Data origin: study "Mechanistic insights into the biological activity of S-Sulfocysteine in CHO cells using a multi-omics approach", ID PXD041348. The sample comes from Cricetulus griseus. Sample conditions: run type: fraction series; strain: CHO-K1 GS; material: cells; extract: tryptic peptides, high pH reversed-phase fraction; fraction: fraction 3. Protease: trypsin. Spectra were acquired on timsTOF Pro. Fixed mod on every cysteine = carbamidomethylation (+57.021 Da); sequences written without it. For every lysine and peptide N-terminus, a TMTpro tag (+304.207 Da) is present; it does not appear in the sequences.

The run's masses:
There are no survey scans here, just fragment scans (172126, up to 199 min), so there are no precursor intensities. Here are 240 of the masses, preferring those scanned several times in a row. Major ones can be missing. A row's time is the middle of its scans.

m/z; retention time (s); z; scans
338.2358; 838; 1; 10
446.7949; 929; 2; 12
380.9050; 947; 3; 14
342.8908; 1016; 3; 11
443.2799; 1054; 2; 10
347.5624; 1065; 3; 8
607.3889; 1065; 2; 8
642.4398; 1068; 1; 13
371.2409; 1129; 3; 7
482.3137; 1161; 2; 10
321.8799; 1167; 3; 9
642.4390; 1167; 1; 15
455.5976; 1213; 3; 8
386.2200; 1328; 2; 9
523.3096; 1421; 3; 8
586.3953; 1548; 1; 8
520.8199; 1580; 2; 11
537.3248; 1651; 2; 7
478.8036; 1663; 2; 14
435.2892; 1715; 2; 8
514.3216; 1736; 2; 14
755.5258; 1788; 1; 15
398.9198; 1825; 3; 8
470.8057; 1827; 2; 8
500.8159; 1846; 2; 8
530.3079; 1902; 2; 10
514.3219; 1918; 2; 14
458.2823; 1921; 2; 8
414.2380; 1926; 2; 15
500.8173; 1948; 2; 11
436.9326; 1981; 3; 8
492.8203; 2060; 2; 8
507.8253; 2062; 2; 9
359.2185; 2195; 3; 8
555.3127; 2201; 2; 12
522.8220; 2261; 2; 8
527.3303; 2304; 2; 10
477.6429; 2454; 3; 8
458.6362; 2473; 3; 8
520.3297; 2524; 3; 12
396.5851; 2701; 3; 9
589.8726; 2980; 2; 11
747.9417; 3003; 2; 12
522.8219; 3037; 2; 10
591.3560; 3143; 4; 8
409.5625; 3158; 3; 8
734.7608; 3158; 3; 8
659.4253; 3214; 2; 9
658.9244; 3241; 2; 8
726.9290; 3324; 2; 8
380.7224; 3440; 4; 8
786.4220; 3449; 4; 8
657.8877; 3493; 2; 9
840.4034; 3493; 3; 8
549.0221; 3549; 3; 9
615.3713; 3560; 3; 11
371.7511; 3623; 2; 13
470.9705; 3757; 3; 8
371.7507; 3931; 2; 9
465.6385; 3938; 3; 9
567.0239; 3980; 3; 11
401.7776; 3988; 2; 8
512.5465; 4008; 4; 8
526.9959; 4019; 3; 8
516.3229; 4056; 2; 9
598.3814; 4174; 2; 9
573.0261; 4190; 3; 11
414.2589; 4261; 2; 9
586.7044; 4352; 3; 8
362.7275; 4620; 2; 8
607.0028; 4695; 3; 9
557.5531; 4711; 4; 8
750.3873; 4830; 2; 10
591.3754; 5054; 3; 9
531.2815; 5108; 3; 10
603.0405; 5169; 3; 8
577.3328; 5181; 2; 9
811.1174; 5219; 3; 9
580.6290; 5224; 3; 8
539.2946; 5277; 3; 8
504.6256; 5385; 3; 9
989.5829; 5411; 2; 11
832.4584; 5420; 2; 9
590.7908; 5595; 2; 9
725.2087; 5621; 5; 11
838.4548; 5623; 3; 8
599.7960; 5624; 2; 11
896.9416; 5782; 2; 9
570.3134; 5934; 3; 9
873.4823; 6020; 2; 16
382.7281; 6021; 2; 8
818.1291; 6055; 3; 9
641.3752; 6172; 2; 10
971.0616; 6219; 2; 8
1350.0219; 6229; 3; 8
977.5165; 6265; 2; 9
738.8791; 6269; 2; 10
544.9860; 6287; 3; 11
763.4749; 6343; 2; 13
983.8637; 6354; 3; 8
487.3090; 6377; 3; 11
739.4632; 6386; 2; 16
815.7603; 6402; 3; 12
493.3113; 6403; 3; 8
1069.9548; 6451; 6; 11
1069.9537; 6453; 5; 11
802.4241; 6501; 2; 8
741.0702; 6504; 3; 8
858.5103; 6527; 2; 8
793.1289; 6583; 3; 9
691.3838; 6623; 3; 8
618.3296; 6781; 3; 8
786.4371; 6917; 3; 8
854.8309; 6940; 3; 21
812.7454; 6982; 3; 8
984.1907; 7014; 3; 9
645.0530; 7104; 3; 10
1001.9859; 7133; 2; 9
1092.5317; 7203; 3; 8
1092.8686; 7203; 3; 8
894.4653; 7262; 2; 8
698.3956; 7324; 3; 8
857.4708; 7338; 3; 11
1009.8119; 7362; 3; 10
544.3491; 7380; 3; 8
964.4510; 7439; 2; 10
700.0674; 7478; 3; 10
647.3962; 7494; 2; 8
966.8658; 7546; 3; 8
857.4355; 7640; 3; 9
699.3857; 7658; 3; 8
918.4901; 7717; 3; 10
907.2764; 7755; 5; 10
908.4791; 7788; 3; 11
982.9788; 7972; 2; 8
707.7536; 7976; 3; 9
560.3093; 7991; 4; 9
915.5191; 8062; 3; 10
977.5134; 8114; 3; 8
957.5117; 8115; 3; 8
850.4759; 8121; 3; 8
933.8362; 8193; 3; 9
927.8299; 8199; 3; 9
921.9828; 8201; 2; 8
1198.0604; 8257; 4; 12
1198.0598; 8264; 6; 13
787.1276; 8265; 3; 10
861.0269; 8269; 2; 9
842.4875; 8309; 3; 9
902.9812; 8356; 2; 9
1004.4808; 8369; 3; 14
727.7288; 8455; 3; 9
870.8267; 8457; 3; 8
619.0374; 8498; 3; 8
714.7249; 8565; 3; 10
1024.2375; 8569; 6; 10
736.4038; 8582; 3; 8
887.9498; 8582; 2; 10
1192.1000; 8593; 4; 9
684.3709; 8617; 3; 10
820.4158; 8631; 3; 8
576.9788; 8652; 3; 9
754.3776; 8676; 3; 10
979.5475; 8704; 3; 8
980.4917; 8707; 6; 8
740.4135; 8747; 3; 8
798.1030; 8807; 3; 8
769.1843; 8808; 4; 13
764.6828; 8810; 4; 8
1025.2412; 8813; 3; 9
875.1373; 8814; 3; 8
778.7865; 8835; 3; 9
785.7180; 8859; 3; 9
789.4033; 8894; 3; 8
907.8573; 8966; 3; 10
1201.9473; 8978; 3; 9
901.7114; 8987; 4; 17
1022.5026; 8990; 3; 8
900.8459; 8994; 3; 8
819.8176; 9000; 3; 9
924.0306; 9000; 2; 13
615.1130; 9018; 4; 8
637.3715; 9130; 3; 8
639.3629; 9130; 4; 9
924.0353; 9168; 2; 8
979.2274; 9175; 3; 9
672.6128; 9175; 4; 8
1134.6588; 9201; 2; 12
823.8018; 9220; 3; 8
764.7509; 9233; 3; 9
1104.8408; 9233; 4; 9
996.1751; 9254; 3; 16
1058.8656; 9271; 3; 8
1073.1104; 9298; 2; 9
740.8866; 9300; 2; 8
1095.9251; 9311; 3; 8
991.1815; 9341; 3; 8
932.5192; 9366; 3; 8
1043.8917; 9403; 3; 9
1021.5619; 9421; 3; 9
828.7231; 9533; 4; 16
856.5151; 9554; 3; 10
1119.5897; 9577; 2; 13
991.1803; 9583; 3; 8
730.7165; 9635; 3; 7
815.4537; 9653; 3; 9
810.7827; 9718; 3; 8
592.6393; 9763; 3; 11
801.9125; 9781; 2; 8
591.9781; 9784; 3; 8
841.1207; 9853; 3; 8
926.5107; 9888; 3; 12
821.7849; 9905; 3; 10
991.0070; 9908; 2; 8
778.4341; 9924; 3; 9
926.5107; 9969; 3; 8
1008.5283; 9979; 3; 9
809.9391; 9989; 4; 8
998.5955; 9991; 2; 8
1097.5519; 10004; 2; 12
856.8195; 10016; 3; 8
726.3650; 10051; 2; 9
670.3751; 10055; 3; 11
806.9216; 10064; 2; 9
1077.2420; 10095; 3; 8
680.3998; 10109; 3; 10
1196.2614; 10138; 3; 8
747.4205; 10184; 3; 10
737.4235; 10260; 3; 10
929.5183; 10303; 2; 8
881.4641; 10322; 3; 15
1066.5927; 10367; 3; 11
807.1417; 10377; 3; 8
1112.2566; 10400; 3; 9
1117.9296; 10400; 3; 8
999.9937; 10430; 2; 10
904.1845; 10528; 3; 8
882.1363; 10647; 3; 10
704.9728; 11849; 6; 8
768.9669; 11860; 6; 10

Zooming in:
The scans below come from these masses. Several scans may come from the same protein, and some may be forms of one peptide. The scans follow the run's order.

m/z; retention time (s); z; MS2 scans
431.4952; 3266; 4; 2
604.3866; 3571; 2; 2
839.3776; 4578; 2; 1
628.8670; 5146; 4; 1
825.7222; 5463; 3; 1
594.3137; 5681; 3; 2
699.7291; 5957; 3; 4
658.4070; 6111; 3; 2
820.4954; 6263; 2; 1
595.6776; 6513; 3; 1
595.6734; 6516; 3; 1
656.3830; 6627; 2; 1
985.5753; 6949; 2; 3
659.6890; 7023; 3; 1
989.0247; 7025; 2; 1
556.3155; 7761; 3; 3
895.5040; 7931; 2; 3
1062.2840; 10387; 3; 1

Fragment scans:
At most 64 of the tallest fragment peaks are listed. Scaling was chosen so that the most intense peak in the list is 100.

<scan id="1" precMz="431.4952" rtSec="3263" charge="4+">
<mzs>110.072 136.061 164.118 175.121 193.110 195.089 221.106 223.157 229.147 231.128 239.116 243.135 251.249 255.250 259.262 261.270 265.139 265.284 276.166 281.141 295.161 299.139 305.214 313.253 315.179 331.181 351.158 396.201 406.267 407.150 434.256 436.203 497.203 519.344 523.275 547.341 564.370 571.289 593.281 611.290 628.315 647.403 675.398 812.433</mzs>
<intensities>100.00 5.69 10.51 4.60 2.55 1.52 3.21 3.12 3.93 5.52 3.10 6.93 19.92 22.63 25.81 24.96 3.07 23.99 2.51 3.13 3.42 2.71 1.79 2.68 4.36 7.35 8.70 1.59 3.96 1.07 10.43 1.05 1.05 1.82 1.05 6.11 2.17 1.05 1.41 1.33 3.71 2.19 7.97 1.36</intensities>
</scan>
Peak assignments:
110.07: imm. H
175.12: y1
276.17: y2
305.21: intact tag
396.20: y3-NH3
434.26: b1
519.34: a2
547.34: b2
571.29: y5
611.29: y6-NH3
628.32: y6
647.40: a3
675.40: b3
812.43: y8
Proposed sequence: ELQHVALGGTHTR - confident
Protein: Secretory carrier-associated membrane protein (Scamp3, A0A8C2MZ64)

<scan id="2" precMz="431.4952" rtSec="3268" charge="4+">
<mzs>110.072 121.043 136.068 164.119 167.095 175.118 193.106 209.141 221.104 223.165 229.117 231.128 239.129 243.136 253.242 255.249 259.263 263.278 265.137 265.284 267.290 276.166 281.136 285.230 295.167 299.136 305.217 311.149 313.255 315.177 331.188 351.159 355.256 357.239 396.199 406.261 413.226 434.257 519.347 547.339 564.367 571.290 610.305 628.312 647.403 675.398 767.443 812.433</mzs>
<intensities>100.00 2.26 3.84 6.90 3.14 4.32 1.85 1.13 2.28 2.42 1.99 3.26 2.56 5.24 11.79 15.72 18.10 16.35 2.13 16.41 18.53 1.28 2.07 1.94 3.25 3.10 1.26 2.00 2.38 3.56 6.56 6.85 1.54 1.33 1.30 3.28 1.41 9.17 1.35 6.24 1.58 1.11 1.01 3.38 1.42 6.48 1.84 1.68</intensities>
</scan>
Same precursor as scan 1 and at about the same time. The peaks in common include that scan's b1, b2, b3, y1, y2, y5, y6 and y8.
Peak assignments:
110.07: imm. H
175.12: y1
276.17: y2
396.20: y3-NH3
406.26: a1
413.23: y3
434.26: b1
519.35: a2
547.34: b2
571.29: y5
610.31: y6-H2O
628.31: y6
647.40: a3
675.40: b3
812.43: y8
Proposed sequence: ELQHVALGGTHTR - confident
Protein: Secretory carrier-associated membrane protein (Scamp3, A0A8C2MZ64)

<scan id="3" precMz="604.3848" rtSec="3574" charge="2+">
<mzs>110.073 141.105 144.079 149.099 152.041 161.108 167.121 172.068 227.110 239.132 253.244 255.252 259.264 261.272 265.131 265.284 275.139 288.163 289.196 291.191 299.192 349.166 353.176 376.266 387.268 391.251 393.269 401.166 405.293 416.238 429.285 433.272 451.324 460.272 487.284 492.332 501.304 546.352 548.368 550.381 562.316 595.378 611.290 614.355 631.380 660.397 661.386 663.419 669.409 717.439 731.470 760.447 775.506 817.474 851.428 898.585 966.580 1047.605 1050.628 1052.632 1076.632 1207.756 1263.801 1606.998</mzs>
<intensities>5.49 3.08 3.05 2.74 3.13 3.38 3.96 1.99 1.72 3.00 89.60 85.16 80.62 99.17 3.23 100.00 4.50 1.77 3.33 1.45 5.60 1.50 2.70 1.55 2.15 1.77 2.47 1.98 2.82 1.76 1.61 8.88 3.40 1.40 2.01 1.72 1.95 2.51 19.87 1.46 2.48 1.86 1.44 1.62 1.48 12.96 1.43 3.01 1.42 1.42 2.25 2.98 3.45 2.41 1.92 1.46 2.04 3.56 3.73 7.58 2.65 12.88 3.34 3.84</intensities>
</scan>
Peak assignments: -
Proposed sequence: none found

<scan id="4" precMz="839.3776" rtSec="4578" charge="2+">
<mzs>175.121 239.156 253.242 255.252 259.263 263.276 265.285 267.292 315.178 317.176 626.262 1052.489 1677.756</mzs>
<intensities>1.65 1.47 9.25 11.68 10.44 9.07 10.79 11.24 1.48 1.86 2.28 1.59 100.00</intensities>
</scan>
Peak assignments:
175.12: y1
626.26: y5
1052.49: b8
1677.76: precursor
Proposed sequence: SGTSGGWDCGFSR - tentative
Protein: Docking protein 1 (Dok1, G3I7U7), if the peptide is right

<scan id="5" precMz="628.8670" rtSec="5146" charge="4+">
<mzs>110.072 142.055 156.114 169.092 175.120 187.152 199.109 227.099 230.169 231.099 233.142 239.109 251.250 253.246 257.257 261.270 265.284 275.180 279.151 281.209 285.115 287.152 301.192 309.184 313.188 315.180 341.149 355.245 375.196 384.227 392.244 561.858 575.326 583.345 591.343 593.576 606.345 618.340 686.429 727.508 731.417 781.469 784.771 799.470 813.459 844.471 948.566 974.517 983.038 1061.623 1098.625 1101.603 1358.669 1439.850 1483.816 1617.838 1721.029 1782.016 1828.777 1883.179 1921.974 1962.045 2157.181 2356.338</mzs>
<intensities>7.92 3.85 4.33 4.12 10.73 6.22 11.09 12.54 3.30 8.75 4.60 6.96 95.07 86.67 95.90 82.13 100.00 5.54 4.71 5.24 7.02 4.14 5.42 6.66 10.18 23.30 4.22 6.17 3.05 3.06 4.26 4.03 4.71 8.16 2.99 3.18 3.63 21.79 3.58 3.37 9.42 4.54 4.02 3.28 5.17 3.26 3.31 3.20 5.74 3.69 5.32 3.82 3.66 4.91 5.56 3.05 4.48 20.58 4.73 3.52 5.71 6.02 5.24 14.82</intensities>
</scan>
Peak assignments:
175.12: y1
392.24: b1
583.35: y5
618.34: b3
686.43: y9++
731.42: b4
799.47: y11++
1782.02: y13
Proposed sequence: SPELPSPEAEKRPPTLR - fairly confident
Protein: Mitochondrial disaggregase (I79_021501, G3ICU8)

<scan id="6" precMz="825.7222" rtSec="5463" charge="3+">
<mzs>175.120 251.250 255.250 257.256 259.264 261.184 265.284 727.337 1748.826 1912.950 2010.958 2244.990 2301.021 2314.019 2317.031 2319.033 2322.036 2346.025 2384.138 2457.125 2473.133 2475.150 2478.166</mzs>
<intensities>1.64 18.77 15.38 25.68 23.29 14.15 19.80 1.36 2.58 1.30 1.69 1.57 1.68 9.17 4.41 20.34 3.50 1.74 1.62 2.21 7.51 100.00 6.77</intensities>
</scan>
Peak assignments:
175.12: y1
727.34: b3
1748.83: y11
2301.02: b13
2475.15: precursor
Proposed sequence: CFDKFCANTCVECR - tentative
Protein: Four and a half LIM domains protein 1 (I79_005974, G3H6K9), if the peptide is right

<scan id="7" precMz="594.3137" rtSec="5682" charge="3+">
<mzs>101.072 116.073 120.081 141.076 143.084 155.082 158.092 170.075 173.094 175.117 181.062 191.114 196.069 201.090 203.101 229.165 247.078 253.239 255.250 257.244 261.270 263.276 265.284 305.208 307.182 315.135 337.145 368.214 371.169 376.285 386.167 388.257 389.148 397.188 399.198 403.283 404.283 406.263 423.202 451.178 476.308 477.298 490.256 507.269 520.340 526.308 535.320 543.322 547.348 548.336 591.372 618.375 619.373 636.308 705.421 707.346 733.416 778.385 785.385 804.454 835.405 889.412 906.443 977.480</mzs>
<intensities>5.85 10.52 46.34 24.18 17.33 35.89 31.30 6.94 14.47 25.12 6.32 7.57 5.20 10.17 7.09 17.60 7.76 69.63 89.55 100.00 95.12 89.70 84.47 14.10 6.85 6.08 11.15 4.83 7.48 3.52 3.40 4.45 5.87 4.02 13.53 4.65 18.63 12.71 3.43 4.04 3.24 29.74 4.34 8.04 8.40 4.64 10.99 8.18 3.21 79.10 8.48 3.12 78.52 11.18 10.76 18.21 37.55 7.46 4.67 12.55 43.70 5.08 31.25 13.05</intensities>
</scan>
Peak assignments:
120.08: imm. F
158.09: y1-NH3
175.12: y1
386.17: int AAEN
406.26: b1
477.30: b2
507.27: y4
520.34: a3
548.34: b3
619.37: b4
636.31: y5
705.42: a5
707.35: y6
733.42: b5
778.39: y7
804.45: b6
835.41: y8
889.41: y9-NH3
906.44: y9
977.48: y10
Proposed sequence: TAAANAAAGAAENAFR - confident
Protein: Secretory carrier-associated membrane protein (Scamp3, A0A8C2MZ64)

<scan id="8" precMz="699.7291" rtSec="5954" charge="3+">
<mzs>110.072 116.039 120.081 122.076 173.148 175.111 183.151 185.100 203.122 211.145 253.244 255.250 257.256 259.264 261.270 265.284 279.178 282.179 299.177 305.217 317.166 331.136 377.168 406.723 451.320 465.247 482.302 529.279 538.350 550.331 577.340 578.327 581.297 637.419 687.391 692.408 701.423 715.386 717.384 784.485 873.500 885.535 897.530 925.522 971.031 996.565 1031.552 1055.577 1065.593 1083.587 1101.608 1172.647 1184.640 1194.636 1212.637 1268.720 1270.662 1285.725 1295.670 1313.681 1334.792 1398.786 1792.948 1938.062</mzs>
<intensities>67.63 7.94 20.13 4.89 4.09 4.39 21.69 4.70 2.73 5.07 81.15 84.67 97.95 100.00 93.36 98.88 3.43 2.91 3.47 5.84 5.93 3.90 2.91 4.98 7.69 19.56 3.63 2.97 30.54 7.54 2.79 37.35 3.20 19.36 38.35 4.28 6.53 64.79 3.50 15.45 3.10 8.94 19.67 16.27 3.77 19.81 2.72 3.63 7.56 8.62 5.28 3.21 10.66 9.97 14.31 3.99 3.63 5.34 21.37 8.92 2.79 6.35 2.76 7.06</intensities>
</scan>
Peak assignments:
110.07: imm. H
120.08: imm. F
282.18: int PLA
406.72: b4++
451.32: y1
465.25: b1
538.35: y2
550.33: a2
578.33: b2
637.42: y3
687.39: a3
715.39: b3
784.49: y4
885.54: y5
897.53: a5
925.52: b5
996.57: b6
1083.59: b7
1101.61: y7
1172.65: y8
1184.64: a8
1212.64: b8
1285.73: y9
1295.67: b9-H2O
1313.68: b9
Proposed sequence: CLHPLASETFVSK - confident
Protein: Four and a half LIM domains protein 1 (I79_005974, G3H6K9)

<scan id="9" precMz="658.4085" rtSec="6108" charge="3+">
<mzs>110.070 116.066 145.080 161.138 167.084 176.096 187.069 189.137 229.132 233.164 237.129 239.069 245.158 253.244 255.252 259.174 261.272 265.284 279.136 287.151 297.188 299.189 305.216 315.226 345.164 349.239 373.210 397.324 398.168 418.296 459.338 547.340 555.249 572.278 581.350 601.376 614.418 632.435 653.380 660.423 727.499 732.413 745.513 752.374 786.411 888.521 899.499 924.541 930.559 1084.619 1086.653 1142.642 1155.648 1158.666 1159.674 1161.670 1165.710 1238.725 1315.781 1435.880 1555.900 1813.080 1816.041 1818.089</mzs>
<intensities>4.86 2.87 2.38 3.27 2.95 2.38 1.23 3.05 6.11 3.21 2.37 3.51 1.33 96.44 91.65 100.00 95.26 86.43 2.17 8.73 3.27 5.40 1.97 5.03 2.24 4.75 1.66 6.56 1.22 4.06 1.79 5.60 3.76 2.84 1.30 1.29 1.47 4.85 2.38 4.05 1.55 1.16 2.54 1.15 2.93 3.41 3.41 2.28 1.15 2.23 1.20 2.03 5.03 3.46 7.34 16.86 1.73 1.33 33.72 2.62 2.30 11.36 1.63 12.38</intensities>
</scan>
Peak assignments:
305.22: intact tag
418.30: b1
547.34: b2
632.44: a3
653.38: y3
660.42: b3
888.52: b5
1435.88: b7
1555.90: y8
Proposed sequence: LEIIDKDSK - fairly confident
Protein: Mitochondrial disaggregase (I79_021501, G3ICU8)

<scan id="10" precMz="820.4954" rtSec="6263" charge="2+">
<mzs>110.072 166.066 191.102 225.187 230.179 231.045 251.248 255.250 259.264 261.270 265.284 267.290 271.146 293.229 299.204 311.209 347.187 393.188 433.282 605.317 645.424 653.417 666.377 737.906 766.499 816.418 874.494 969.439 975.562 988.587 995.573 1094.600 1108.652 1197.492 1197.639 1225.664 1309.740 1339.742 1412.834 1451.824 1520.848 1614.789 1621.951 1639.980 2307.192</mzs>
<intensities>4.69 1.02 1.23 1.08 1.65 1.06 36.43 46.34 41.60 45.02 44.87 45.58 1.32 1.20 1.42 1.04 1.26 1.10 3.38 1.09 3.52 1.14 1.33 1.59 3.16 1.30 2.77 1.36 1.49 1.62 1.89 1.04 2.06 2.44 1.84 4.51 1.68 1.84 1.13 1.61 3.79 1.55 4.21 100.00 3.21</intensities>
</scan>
Peak assignments:
645.42: b3
653.42: y3
766.50: y4
874.49: b5
995.57: y6
1108.65: y7
1639.98: precursor
Proposed sequence: QVLNDLTTK - fairly confident
Protein: Ufm1-specific protease 2 (Ufsp2, A0A9J7F3I7)

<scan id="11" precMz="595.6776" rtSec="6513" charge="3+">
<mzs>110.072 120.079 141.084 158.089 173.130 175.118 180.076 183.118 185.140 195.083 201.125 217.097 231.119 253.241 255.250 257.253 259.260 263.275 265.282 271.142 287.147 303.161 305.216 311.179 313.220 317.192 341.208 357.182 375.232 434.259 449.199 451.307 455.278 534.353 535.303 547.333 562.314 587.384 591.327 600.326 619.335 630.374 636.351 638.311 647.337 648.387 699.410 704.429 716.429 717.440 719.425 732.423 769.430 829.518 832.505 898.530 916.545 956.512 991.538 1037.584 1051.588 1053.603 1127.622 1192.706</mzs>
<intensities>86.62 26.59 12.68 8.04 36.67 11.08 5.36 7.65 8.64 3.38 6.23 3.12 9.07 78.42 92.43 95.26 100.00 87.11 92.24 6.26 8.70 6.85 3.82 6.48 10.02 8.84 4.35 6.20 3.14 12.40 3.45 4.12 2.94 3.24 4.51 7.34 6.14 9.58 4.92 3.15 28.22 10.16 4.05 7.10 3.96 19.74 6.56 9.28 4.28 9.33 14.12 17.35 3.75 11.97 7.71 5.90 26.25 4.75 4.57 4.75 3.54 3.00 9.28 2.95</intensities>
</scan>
Peak assignments:
110.07: imm. H
175.12: y1
305.22: intact tag
375.23: y3
434.26: b1
535.30: b7++
562.31: b2
587.38: y5
619.34: b3
699.41: y6-NH3
704.43: a4
716.43: y6
732.42: b4
829.52: y7
898.53: y8-H2O
916.55: y8
956.51: b6
1051.59: b7-H2O
1053.60: y9
Proposed sequence: EQGIHSLEVLVTR - confident
Protein: Mitochondrial disaggregase (I79_021501, G3ICU8)

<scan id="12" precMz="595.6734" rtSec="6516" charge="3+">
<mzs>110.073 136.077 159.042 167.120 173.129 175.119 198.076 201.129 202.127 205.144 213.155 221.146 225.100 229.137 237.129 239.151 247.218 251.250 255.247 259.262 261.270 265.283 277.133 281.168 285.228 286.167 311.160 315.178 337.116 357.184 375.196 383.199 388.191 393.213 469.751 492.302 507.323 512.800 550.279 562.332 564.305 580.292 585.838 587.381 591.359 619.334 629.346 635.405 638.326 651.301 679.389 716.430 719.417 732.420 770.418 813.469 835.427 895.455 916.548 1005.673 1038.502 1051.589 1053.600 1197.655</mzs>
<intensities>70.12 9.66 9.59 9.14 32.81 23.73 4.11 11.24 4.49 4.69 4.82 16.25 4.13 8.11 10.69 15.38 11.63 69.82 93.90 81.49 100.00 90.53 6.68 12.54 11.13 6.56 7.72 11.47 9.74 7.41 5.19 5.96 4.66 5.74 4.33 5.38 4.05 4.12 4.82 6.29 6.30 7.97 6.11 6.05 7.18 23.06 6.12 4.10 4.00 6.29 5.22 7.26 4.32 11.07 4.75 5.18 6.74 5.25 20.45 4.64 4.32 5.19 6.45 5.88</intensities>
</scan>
Same precursor as scan 11 and at about the same time. The peaks in common include scan 11's b3, b4, y1, y5, y6, y8 and y9.
Peak assignments:
110.07: imm. H
175.12: y1
469.75: b6-H2O++
587.38: y5
619.33: b3
716.43: y6
732.42: b4
916.55: y8
1051.59: b7-H2O
1053.60: y9
Proposed sequence: EQGIHSLEVLVTR - fairly confident
Protein: Mitochondrial disaggregase (I79_021501, G3ICU8)

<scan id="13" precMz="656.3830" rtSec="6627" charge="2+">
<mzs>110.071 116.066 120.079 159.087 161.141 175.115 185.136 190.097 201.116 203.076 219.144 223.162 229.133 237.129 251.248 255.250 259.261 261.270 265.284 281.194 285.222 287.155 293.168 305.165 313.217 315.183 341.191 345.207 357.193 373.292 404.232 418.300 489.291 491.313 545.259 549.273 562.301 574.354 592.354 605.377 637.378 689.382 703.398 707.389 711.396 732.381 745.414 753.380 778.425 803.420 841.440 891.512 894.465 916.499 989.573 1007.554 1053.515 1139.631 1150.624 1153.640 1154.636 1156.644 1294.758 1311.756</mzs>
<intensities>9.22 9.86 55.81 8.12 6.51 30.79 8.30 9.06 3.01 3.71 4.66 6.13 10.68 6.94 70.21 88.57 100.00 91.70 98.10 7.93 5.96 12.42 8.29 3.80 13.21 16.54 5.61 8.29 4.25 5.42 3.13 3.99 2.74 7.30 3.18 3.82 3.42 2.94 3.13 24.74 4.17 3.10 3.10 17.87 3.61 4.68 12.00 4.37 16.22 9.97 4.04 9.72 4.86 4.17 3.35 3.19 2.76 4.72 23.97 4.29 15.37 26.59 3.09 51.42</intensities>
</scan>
Peak assignments:
120.08: imm. F
305.17: y2-NH3
404.23: y3-NH3
418.30: b1
574.35: b3-H2O
592.35: b3
605.38: y5
689.38: b4-H2O
707.39: b4
778.43: b5
891.51: b6
894.47: y8
1311.76: precursor
Proposed sequence: LSSDALVFR - fairly confident
Protein: Ufm1-specific protease 2 (Ufsp2, A0A9J7F3I7)

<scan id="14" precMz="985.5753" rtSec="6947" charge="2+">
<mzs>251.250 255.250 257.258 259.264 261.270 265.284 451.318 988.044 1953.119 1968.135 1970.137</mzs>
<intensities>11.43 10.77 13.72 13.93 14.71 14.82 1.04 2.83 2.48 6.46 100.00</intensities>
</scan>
Peak assignments:
451.32: y1
1970.14: precursor
Proposed sequence: GSQLLSSGSDGLLK - tentative
Protein: Transducin beta-like protein 3 (Tbl3, A0A8C2MXF5), if the peptide is right

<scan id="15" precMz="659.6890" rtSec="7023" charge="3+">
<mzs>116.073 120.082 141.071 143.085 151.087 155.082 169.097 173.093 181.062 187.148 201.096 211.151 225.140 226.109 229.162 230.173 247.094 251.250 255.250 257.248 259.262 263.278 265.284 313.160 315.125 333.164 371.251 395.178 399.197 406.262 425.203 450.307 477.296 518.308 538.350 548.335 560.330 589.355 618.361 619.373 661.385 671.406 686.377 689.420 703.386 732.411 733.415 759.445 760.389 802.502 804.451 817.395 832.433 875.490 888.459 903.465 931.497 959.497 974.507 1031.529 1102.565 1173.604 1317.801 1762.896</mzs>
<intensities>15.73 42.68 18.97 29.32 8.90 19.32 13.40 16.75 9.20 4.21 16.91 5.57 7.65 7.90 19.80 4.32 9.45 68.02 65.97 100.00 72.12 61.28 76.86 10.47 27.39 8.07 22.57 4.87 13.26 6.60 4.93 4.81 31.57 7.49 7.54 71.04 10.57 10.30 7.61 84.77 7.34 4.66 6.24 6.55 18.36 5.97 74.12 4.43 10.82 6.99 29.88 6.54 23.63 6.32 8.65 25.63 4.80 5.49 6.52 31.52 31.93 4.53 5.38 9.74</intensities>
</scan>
Against scan 7, this peptide measures about 196.13 Da heavier. Shared peaks include that scan's b1, b2, b3, b4, b5 and b6. Moved by the same mass: scan 7's y4 to 703.39 (y6 here), y5 to 832.43 (y7 here), y6 to 903.47 (y8 here), y7 to 974.51 (y9 here), y8 to 1031.53 (y10 here).
Peak assignments:
120.08: imm. F
406.26: b1
477.30: b2
518.31: y4
548.34: b3
589.36: y5
619.37: b4
703.39: y6
733.42: b5
804.45: b6
832.43: y7
875.49: b7
903.47: y8
931.50: b17++
974.51: y9
1031.53: y10
1102.57: y11
1173.60: y12
1762.90: b16
Proposed sequence: TAAANAAAGAAENAFRVP - confident
Protein: Secretory carrier-associated membrane protein (Scamp3, A0A8C2MZ64)

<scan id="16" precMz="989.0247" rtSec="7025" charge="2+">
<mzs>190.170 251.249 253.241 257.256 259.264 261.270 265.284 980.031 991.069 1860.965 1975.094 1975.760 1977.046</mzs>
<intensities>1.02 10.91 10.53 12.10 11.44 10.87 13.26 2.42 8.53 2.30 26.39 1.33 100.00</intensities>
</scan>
Peak assignments:
980.03: precursor-H2O++
1977.05: precursor
Proposed sequence: TAAANAAAGAAENAFRVP - tentative
Protein: Secretory carrier-associated membrane protein (Scamp3, A0A8C2MZ64), if the peptide is right

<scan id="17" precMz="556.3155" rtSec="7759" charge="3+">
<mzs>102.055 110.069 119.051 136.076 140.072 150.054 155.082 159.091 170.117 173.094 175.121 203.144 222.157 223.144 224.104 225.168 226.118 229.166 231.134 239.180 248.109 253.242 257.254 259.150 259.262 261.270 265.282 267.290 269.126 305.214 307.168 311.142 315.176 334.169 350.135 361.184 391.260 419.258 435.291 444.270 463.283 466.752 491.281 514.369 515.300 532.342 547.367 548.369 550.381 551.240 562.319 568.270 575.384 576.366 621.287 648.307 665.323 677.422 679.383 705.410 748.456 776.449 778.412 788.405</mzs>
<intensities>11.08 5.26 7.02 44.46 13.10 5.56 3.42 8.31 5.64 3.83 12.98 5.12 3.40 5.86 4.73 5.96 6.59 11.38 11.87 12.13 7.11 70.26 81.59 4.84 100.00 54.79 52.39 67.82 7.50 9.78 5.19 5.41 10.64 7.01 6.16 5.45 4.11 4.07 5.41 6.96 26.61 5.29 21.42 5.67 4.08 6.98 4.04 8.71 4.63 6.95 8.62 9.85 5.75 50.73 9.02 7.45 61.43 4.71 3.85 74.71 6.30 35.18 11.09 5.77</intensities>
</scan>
Peak assignments:
102.06: imm. E
136.08: imm. Y
175.12: y1
305.21: intact tag
435.29: a2
463.28: b2
548.37: a3
551.24: y4-NH3
568.27: y4
576.37: b3
648.31: y5-NH3
665.32: y5
705.41: b4
748.46: a5
776.45: b5
778.41: y6
Proposed sequence: GTLEALLPYTER - confident
Protein: Transducin beta-like protein 3 (Tbl3, A0A8C2MXF5)

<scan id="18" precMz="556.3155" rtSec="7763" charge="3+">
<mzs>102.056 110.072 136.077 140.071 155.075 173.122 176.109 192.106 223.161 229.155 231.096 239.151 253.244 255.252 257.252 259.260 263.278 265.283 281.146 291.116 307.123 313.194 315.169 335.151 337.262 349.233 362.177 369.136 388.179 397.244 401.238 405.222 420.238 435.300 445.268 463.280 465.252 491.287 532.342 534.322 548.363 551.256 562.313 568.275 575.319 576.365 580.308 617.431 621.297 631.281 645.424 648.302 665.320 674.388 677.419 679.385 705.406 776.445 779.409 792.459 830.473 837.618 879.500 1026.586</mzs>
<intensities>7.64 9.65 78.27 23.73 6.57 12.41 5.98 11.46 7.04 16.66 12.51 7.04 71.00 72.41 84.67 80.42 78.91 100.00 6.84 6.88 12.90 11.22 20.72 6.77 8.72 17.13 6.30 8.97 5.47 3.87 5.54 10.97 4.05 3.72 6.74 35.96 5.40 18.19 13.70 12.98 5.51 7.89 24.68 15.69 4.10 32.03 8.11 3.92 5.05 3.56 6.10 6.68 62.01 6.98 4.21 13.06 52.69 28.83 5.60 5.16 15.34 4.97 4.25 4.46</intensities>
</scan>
The same precursor as scan 17 and at about the same time. Recurring here: that scan's b2, b3, b4, b5, y4 and y5.
Peak assignments:
102.06: imm. E
136.08: imm. Y
388.18: y3-NH3
445.27: b2-H2O
463.28: b2
548.36: a3
568.28: y4
576.37: b3
648.30: y5-NH3
665.32: y5
705.41: b4
776.45: b5
Proposed sequence: GTLEALLPYTER - confident
Protein: Transducin beta-like protein 3 (Tbl3, A0A8C2MXF5)

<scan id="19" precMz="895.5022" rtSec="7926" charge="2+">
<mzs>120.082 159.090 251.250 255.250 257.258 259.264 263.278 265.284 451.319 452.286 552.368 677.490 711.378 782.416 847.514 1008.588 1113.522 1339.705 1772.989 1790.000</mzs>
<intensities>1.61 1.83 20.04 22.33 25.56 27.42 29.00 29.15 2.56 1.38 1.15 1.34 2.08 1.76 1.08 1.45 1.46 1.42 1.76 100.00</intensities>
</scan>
Peak assignments:
120.08: imm. F
451.32: y1
452.29: b1
677.49: y3
711.38: b3
782.42: b4
1008.59: y6
1113.52: b7
1339.71: b9
1790.00: precursor
Proposed sequence: FMQASEDLLK - fairly confident
Protein: Nucleoside diphosphate kinase (LOC100765914, G3HBD4)

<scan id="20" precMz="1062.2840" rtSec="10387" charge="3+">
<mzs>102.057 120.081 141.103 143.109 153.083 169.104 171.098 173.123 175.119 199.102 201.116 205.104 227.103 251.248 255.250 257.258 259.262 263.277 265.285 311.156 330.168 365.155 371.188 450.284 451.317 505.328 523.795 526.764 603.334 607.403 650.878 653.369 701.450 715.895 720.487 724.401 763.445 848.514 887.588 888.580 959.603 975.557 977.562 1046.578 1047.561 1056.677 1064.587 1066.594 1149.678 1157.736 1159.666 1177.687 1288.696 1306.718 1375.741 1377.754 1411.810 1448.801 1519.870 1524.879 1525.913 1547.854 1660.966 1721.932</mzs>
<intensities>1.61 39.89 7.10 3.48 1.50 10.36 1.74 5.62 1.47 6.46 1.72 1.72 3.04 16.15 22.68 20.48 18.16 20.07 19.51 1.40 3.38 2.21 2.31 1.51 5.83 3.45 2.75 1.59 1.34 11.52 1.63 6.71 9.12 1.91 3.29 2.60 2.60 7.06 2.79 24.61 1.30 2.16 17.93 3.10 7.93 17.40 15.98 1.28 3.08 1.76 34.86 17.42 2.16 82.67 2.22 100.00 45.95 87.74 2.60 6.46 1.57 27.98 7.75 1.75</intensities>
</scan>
Peak assignments:
120.08: imm. F
227.10: int PE
371.19: int EAAV
451.32: y1
505.33: b2
607.40: y3
701.45: b4
720.49: y4
848.51: b5
888.58: y6
959.60: y7
977.56: b6
1046.58: b7-H2O
1056.68: y8
1064.59: b7
1149.68: a8
1159.67: b8-H2O
1177.69: b8
1288.70: b9-H2O
1306.72: b9
1377.75: b10
1411.81: y11
1448.80: b11
1519.87: a12
1524.88: y12
1547.85: b12
1660.97: b13
Proposed sequence: TVPVFESIEAAVLLPEEPAPALGVK - confident
Protein: Transducin beta-like protein 3 (Tbl3, A0A8C2MXF5)

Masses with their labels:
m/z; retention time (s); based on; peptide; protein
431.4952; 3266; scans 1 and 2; ELQHVALGGTHTR; Scamp3
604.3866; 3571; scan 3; unlabelled; -
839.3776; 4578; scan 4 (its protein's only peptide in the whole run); SGTSGGWDCGFSR (uncertain); Dok1, if the peptide is right (rests on one peptide)
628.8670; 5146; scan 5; SPELPSPEAEKRPPTLR; Mitochondrial disaggregase (G3ICU8)
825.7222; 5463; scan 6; CFDKFCANTCVECR (uncertain); Four and a half LIM domains protein 1 (G3H6K9), if the peptide is right
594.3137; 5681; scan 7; TAAANAAAGAAENAFR; Scamp3
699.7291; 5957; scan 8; CLHPLASETFVSK; Four and a half LIM domains protein 1 (G3H6K9)
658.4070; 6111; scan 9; LEIIDKDSK; Mitochondrial disaggregase (G3ICU8)
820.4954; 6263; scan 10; QVLNDLTTK; Ufsp2
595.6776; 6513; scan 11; EQGIHSLEVLVTR; Mitochondrial disaggregase (G3ICU8)
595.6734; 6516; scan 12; EQGIHSLEVLVTR; Mitochondrial disaggregase (G3ICU8)
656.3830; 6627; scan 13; LSSDALVFR; Ufsp2
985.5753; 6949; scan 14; GSQLLSSGSDGLLK (uncertain); Tbl3, if the peptide is right
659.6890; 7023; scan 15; TAAANAAAGAAENAFRVP; Scamp3
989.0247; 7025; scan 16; TAAANAAAGAAENAFRVP (uncertain); Scamp3, if the peptide is right
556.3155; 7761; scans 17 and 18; GTLEALLPYTER; Tbl3
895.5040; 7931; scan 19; FMQASEDLLK; Nucleoside diphosphate kinase (G3HBD4)
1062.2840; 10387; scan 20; TVPVFESIEAAVLLPEEPAPALGVK; Tbl3

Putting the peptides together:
- Scans 1, 2, 7 and 15: 3 peptides of Secretory carrier-associated membrane protein (Scamp3, A0A8C2MZ64). These scans cover residues 123-135 and 334-351 of its 351 residues. Scan 16 may belong here too.
- Scans 5, 9, 11 and 12: 3 peptides of Mitochondrial disaggregase (I79_021501, G3ICU8). These scans cover residues 207-219 and 632-657 of its 676 residues.
- Scans 10 and 13: 2 peptides of Ufm1-specific protease 2 (Ufsp2, A0A9J7F3I7). These scans cover residues 55-72 of its 485 residues.
- Scans 17, 18 and 20: 2 peptides of Transducin beta-like protein 3 (Tbl3, A0A8C2MXF5). These scans cover residues 232-256 and 755-766 of its 800 residues. Scan 14 may belong here too.